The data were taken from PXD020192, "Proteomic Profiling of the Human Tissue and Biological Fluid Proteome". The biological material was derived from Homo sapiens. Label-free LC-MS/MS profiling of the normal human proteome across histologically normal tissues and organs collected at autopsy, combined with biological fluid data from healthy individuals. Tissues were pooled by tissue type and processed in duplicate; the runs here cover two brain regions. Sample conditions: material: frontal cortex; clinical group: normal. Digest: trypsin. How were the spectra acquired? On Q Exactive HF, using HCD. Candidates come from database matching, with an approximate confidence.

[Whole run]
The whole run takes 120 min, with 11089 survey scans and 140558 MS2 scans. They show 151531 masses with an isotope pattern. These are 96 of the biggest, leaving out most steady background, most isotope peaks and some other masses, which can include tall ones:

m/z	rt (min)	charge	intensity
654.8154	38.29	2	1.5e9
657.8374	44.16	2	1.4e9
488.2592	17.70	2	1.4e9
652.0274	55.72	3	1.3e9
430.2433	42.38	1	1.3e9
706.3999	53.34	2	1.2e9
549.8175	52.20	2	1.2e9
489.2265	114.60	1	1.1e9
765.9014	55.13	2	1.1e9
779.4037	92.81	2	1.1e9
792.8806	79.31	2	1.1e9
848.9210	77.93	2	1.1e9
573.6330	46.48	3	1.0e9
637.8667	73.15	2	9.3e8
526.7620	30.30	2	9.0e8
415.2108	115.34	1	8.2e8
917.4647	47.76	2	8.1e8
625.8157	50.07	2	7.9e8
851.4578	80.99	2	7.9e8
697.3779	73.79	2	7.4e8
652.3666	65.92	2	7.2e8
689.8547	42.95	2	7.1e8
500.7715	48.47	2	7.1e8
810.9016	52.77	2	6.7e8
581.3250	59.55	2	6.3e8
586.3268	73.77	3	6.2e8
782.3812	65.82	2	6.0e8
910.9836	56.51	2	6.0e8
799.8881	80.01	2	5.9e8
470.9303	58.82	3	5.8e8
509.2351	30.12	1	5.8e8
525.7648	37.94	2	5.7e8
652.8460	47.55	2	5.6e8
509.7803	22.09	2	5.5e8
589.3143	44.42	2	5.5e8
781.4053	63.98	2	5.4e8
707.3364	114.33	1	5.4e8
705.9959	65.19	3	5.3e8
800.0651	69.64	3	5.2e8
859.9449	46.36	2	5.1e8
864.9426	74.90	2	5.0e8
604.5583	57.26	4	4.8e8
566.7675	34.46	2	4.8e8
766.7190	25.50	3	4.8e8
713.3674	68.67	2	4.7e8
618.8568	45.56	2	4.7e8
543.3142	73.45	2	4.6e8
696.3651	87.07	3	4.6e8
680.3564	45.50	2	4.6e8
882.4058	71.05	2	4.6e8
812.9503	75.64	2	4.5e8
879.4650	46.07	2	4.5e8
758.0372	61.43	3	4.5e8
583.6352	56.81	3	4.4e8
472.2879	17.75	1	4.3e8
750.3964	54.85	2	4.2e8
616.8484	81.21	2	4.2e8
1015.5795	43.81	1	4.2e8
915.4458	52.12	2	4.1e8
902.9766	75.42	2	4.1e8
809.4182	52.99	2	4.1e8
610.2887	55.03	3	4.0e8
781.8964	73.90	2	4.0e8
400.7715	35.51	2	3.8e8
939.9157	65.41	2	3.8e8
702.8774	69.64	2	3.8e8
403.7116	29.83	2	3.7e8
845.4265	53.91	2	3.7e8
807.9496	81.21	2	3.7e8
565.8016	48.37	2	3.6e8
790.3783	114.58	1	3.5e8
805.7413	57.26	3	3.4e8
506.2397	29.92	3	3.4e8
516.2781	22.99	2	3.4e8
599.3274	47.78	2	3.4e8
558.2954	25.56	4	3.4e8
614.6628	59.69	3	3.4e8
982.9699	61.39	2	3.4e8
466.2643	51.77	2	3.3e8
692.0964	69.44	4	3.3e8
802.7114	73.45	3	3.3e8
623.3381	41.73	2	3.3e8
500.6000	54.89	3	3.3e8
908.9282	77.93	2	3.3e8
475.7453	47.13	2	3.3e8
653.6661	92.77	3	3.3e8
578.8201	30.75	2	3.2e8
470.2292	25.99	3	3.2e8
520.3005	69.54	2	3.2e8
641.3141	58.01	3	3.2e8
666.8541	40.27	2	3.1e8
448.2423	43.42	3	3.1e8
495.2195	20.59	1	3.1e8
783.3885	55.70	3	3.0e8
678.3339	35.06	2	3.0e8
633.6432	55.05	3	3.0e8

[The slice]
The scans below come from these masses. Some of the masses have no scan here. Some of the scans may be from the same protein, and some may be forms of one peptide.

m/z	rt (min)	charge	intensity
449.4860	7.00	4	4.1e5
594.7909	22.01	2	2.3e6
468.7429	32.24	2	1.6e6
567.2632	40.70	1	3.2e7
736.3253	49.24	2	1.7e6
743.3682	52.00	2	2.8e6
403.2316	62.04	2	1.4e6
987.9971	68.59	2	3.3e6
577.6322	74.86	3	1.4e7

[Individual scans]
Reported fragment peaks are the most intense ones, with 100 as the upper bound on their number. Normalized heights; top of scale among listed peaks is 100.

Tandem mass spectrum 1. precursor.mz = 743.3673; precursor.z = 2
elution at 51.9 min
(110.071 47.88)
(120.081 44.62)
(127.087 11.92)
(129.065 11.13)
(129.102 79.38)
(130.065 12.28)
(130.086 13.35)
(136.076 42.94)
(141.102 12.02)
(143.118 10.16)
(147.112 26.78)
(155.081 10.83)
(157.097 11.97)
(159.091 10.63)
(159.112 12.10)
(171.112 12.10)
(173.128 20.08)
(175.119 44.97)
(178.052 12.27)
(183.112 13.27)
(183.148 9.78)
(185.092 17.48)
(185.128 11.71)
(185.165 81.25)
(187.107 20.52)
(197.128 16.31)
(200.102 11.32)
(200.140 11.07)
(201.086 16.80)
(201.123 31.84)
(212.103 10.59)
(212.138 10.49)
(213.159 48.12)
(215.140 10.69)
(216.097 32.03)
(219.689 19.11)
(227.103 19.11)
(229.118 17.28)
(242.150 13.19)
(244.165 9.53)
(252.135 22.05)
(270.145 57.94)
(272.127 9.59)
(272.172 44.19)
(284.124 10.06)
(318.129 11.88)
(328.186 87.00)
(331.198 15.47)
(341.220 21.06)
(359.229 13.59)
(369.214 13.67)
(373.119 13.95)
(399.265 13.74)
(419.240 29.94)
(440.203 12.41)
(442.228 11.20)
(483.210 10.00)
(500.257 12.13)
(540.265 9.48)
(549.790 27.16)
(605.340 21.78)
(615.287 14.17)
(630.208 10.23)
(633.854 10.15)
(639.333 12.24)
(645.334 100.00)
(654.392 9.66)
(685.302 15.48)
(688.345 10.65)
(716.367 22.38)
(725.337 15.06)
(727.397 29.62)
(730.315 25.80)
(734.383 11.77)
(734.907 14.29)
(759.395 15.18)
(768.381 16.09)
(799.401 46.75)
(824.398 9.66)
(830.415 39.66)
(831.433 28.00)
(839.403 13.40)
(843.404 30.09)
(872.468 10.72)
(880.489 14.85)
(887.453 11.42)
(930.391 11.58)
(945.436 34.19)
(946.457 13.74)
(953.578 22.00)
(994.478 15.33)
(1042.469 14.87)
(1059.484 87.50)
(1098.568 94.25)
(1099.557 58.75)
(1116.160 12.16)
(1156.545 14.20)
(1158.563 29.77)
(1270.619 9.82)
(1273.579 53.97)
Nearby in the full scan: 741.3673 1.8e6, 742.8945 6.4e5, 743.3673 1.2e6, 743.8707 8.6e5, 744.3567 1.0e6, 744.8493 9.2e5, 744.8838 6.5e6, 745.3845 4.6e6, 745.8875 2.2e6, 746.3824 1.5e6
Top hit: VLDVNDNAPEFPR [confident]
From: Cadherin-20 (CDH20, Q9HBT6)
Explained peaks:
120.081,imm F
175.119,y1
185.165,a2
213.159,b2
272.172,y2
328.186,b3
419.240,y3
442.228,int(LDVN)
645.334,y5
716.367,y6
830.415,y7
945.436,y8
1059.484,y9
1158.563,y10
1273.579,y11

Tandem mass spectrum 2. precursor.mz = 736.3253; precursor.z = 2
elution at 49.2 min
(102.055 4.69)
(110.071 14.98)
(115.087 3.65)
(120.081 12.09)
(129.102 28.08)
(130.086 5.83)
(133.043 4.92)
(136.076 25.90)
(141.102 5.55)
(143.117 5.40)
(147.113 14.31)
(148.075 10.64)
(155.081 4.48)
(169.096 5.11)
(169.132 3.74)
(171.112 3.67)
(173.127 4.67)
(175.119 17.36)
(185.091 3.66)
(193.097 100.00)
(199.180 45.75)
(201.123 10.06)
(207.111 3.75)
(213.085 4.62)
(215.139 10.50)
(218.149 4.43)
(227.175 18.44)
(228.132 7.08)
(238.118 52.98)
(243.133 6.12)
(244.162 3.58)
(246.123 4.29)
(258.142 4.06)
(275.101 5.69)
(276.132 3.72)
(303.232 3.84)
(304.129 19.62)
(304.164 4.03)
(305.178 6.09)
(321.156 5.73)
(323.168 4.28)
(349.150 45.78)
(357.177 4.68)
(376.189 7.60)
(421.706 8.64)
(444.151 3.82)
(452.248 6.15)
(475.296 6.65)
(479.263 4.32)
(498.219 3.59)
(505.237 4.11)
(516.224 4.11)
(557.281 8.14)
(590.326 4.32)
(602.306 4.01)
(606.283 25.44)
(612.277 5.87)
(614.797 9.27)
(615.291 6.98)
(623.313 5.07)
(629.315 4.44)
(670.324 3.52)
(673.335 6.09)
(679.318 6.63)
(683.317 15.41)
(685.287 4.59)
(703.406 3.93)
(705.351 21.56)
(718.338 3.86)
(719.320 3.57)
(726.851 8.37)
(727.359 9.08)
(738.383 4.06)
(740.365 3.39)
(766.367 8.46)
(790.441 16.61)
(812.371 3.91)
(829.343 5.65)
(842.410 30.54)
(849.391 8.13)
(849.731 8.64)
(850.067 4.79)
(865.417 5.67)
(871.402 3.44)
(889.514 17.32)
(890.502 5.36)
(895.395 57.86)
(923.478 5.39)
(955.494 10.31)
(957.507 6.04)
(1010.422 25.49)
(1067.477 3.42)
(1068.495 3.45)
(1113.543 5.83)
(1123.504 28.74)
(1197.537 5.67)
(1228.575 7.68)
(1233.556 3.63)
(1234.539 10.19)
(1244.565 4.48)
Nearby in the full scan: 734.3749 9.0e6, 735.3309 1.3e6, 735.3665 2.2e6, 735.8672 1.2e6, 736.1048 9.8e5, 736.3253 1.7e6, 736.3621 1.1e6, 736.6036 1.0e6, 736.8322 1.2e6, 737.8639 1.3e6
Top hit: [Carbamidomethyl]-YQIDPDAC[Carbamidomethyl]FSAK [leaning]
From: Non-selective voltage-gated ion channel VDAC1 (VDAC1, P21796), if the peptide is right
Explained peaks:
120.081,imm F
129.102,y1-H2O
130.086,y1-NH3
133.043,imm C(cam)
136.076,imm Y
147.113,y1
193.097,a1
201.123,y2-NH3
218.149,y2
305.178,y3
321.156,a2
349.150,b2
357.177,int(QID)
444.151,int(PDAC[Carbamidomethyl])
452.248,y4
612.277,y5
683.317,y6
895.395,y8
1010.422,y9
1123.504,y10
1233.556,y11-H2O
1234.539,y11-NH3

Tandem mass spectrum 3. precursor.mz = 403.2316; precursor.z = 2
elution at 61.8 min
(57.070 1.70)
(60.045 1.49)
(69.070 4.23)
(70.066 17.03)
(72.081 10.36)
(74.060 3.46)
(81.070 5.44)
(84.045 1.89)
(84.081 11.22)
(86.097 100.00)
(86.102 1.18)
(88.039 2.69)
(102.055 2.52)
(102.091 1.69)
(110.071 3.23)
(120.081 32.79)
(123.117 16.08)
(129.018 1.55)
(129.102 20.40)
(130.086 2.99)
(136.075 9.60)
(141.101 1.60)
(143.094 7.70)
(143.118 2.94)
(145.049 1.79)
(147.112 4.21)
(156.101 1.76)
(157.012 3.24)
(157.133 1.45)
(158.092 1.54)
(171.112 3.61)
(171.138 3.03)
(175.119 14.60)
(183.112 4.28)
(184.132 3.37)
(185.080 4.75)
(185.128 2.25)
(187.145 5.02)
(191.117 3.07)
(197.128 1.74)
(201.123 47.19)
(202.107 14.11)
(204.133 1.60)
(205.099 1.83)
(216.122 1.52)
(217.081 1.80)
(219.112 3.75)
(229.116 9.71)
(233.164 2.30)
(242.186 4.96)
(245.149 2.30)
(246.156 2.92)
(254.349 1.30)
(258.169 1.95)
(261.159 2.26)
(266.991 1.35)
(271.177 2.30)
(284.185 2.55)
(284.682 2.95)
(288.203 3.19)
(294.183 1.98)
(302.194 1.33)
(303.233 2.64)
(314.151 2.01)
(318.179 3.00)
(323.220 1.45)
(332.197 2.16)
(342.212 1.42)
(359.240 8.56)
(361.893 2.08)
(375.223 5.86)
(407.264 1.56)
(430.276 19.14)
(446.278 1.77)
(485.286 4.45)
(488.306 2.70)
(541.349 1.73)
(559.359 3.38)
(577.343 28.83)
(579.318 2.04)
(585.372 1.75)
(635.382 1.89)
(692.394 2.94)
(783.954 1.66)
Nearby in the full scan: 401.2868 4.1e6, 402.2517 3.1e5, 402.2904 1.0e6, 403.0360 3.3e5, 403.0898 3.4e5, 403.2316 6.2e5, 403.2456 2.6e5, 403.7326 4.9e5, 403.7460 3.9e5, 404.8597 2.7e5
Top hit: DLFALAR [leaning]
From: Mitochondrial inner membrane m-AAA protease component AFG3L2 (AFG3L2, Q9Y4W6), if the peptide is right
Explained peaks:
86.097,imm L/I
88.039,a1
120.081,imm F
157.133,int(AL-CO)
158.092,y1-NH3
175.119,y1
185.128,int(AL)
191.117,int(FA-CO)
201.123,a2
219.112,int(FA)
229.116,b2
233.164,int(LF-CO)
246.156,y2
261.159,int(LF)
332.197,int(LFA)
342.212,y3-NH3
359.240,y3
430.276,y4
577.343,y5

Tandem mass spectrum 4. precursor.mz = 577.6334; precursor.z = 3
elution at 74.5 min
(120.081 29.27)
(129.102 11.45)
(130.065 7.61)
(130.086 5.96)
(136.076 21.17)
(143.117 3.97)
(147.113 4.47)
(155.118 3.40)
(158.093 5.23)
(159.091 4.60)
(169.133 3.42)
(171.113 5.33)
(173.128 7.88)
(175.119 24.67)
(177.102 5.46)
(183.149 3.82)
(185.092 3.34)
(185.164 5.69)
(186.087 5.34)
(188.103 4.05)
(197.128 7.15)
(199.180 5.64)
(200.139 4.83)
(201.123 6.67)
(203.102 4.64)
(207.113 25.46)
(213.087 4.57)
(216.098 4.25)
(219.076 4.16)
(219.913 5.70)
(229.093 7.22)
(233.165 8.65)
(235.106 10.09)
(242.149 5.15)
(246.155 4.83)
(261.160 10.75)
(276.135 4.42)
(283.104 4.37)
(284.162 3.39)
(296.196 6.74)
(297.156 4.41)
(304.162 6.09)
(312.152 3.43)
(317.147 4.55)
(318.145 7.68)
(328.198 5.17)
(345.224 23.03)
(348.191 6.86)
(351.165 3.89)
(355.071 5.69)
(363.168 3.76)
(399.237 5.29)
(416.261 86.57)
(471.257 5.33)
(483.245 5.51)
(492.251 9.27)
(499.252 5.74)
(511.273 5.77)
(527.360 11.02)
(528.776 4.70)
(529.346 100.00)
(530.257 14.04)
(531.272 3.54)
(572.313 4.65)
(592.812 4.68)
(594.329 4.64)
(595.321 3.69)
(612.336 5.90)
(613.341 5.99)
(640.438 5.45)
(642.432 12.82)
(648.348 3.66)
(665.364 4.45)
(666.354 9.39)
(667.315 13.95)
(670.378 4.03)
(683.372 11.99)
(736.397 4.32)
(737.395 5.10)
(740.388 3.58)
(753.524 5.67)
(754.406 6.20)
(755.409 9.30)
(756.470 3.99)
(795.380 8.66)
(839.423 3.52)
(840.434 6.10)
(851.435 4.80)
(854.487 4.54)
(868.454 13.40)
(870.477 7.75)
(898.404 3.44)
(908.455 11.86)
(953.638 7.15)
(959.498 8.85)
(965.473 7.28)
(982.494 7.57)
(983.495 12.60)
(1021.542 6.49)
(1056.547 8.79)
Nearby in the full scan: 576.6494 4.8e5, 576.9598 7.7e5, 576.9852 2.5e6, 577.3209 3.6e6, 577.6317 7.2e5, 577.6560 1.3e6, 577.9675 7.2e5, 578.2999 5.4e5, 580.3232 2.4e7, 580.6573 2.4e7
Top hit: SFQLAYLLQHPEER [confident]
From: SH2 domain-containing protein 5 (SH2D5, Q6ZV89)
Explained peaks:
120.081,imm F
136.076,imm Y
158.093,y1-NH3
175.119,y1
207.113,a2
235.106,b2
304.162,y2
348.191,int(LAY)
363.168,b3
511.273,y8^2
530.257,y4
592.812,y9^2
667.315,y5
740.388,y12-NH3^2
795.380,y6
908.455,y7
1021.542,y8

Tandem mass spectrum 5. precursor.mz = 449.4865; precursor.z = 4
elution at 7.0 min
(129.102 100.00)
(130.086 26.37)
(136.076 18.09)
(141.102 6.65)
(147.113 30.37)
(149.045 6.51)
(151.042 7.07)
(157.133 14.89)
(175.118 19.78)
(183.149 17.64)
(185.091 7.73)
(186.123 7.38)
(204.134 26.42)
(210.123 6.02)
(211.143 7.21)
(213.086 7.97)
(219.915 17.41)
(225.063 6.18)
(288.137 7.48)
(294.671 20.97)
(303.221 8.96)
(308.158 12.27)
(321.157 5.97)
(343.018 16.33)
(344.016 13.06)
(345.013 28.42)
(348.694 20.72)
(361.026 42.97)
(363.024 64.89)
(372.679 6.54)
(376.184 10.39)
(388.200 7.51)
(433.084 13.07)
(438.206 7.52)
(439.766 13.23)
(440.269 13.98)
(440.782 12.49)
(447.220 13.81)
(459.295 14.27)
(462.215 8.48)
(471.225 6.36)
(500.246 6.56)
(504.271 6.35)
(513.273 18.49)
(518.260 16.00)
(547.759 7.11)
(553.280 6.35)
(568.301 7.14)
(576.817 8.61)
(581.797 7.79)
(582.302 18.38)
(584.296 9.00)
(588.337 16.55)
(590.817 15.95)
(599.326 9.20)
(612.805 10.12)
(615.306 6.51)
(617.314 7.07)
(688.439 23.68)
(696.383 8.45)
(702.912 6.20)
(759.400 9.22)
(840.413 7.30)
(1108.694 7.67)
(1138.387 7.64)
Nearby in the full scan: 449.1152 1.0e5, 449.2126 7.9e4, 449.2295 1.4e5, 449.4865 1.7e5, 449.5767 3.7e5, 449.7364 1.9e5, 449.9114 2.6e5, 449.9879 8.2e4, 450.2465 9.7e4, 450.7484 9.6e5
Top hit: KKAEGGGGGGRPGAPAAGDGK [confident]
From: Heterogeneous nuclear ribonucleoprotein U (HNRNPU, Q00839)
Explained peaks:
129.102,b2^2
130.086,y1-NH3
147.113,y1
186.123,y2-H2O
204.134,y2
308.158,y7^2
376.184,y4
447.220,y5
500.246,y6-H2O
518.260,y6
582.302,b14-NH3^2
584.296,y14^2
590.817,b14^2
612.805,y15^2
615.306,y7
840.413,y10

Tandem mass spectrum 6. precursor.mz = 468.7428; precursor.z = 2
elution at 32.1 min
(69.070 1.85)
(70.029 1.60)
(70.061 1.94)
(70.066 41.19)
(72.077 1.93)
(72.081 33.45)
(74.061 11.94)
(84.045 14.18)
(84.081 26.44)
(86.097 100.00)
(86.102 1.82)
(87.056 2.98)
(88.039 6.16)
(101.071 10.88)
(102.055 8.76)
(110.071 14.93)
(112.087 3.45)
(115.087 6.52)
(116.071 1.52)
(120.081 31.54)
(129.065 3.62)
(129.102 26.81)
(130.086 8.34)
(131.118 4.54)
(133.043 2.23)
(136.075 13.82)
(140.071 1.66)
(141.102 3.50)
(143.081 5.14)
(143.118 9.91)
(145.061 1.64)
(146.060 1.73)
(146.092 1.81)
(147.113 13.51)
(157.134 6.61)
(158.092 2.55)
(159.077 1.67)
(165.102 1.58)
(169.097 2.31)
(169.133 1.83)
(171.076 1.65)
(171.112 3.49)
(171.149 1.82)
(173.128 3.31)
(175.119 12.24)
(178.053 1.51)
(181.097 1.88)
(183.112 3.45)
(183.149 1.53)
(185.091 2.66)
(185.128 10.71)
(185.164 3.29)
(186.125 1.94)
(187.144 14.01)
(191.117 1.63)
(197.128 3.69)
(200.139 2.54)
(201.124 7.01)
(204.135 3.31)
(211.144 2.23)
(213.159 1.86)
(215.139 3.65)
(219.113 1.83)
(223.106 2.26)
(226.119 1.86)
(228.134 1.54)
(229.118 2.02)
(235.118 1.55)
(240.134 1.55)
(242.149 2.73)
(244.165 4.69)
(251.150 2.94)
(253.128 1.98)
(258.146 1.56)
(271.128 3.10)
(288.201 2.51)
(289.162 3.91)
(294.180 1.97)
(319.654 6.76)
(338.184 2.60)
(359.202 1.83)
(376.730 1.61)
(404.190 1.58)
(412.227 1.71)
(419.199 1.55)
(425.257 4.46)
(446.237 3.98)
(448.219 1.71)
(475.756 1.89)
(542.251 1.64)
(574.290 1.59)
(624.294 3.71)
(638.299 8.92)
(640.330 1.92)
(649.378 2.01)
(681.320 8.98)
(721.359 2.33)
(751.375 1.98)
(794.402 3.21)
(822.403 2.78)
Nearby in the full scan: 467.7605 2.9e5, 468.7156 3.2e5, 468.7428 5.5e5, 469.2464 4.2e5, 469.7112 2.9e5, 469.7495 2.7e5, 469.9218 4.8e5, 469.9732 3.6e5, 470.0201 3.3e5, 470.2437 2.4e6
Top hit: AAIADYQGK [fairly confident]
From: Dynein axonemal heavy chain 6 (DNAH6, Q9C0G6)
Explained peaks:
84.045,imm Q-NH3
84.081,imm K-NH3
86.097,imm L/I
88.039,imm D
101.071,imm Q
115.087,a2
129.102,y1-H2O
130.086,y1-NH3
136.075,imm Y
143.081,b2
147.113,y1
186.125,y2-H2O
204.135,y2
681.320,y6
794.402,y7

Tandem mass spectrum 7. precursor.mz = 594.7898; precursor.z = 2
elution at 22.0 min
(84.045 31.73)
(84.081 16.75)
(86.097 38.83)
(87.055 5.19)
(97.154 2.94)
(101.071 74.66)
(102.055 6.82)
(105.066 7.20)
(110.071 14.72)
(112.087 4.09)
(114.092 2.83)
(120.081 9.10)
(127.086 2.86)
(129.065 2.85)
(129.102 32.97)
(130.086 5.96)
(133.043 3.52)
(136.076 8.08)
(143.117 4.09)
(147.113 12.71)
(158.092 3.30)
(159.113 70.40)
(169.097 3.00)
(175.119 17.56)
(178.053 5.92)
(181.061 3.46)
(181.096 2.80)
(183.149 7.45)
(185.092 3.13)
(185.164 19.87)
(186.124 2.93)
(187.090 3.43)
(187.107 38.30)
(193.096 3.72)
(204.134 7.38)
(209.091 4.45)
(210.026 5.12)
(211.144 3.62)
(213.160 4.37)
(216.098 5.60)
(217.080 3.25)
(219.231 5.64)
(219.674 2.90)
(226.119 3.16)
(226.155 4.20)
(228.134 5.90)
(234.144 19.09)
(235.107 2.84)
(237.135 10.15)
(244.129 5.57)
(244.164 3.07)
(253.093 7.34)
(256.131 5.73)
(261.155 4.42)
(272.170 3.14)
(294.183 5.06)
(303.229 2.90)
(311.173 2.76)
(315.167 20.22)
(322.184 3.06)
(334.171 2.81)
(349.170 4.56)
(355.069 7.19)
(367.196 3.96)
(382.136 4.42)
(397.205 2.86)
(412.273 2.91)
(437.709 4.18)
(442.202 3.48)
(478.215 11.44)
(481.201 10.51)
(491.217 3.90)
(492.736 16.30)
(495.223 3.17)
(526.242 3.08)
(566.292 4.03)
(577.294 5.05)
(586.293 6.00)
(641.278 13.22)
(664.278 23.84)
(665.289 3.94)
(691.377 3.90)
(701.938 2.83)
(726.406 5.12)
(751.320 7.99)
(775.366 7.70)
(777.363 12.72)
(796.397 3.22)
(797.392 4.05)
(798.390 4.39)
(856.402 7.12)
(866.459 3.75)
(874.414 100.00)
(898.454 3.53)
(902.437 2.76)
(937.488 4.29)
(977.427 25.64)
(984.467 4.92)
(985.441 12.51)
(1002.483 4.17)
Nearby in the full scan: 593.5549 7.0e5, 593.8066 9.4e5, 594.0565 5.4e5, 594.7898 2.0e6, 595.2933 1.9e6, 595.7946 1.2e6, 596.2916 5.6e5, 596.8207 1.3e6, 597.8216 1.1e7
Top hit: SVQPLADEDSK [confident]
From: Dual specificity calcium/calmodulin-dependent 3',5'-cyclic nucleotide phosphodiesterase 1B (PDE1B, Q01064)
Explained peaks:
84.045,imm E-H2O
84.081,imm K-NH3
86.097,imm L/I
101.071,imm Q
102.055,imm E
129.102,y1-H2O
130.086,y1-NH3
147.113,y1
159.113,a2
169.097,b2-H2O
183.149,int(PL-CO)
187.107,b2
211.144,int(PL)
226.119,int(QP)
228.134,int(VQ)
234.144,y2
315.167,b3
349.170,y3
397.205,int(PLAD)
437.709,y8^2
478.215,y4
492.736,y9-H2O^2
641.278,int(PLADED)
664.278,y6
777.363,y7
856.402,y8-H2O
874.414,y8
984.467,y9-H2O
985.441,y9-NH3
1002.483,y9

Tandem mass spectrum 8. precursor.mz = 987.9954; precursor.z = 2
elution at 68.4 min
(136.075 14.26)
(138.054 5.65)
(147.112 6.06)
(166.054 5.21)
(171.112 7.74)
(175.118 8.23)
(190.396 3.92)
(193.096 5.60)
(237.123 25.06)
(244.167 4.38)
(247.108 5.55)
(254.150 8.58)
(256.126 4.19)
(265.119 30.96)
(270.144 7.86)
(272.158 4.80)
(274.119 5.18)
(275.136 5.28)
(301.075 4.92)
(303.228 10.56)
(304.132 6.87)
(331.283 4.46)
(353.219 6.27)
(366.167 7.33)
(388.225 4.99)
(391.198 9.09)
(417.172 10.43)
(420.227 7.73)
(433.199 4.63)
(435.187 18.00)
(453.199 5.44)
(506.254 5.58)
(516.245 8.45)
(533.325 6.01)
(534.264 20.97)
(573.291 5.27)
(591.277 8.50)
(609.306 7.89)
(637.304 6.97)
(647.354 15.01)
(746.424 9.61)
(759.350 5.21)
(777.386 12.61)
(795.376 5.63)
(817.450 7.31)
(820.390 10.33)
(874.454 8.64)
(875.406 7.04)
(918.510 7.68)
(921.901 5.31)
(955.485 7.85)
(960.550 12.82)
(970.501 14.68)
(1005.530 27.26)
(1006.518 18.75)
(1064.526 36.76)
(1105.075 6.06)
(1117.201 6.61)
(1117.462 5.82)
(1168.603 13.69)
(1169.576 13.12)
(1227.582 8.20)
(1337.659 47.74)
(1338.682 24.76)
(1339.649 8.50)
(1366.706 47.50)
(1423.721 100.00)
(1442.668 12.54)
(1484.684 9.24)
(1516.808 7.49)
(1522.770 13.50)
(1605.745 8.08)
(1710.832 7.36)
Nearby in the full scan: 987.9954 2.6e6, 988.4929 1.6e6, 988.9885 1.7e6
Top hit: TYTSVGPTYSTAVLNC[Carbamidomethyl]LK [confident]
From: Dual specificity calcium/calmodulin-dependent 3',5'-cyclic nucleotide phosphodiesterase 1B (PDE1B, Q01064)
Explained peaks:
136.075,imm Y
147.112,y1
171.112,int(AV)
237.123,a2
247.108,b2-H2O
254.150,int(VGP)
265.119,b2
272.158,int(TAV)
366.167,b3
420.227,y3
435.187,b4-H2O
453.199,b4
534.264,y4
591.277,b6-H2O
647.354,y5
746.424,y6
817.450,y7
918.510,y8
1005.530,y9
1168.603,y10
1366.706,y12
1423.721,y13
1522.770,y14

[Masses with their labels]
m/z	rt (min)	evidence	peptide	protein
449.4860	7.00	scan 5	KKAEGGGGGGRPGAPAAGDGK	HNRNPU
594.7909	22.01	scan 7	SVQPLADEDSK	PDE1B
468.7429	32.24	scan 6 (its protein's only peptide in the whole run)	AAIADYQGK	DNAH6 (rests on one peptide)
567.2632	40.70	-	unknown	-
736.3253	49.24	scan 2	[Carbamidomethyl]-YQIDPDAC[Carbamidomethyl]FSAK (uncertain)	VDAC1, if the peptide is right
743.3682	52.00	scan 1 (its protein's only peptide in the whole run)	VLDVNDNAPEFPR	CDH20 (rests on one peptide)
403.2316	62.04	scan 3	DLFALAR (uncertain)	AFG3L2, if the peptide is right
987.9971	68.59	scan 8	TYTSVGPTYSTAVLNC[Carbamidomethyl]LK	PDE1B
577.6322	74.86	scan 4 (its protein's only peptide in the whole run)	SFQLAYLLQHPEER	SH2D5 (rests on one peptide)

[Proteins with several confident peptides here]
- Scans 7 and 8: 2 peptides of Dual specificity calcium/calmodulin-dependent 3',5'-cyclic nucleotide phosphodiesterase 1B (PDE1B, Q01064). These scans cover residues 142-159 and 443-453 of its 536 residues.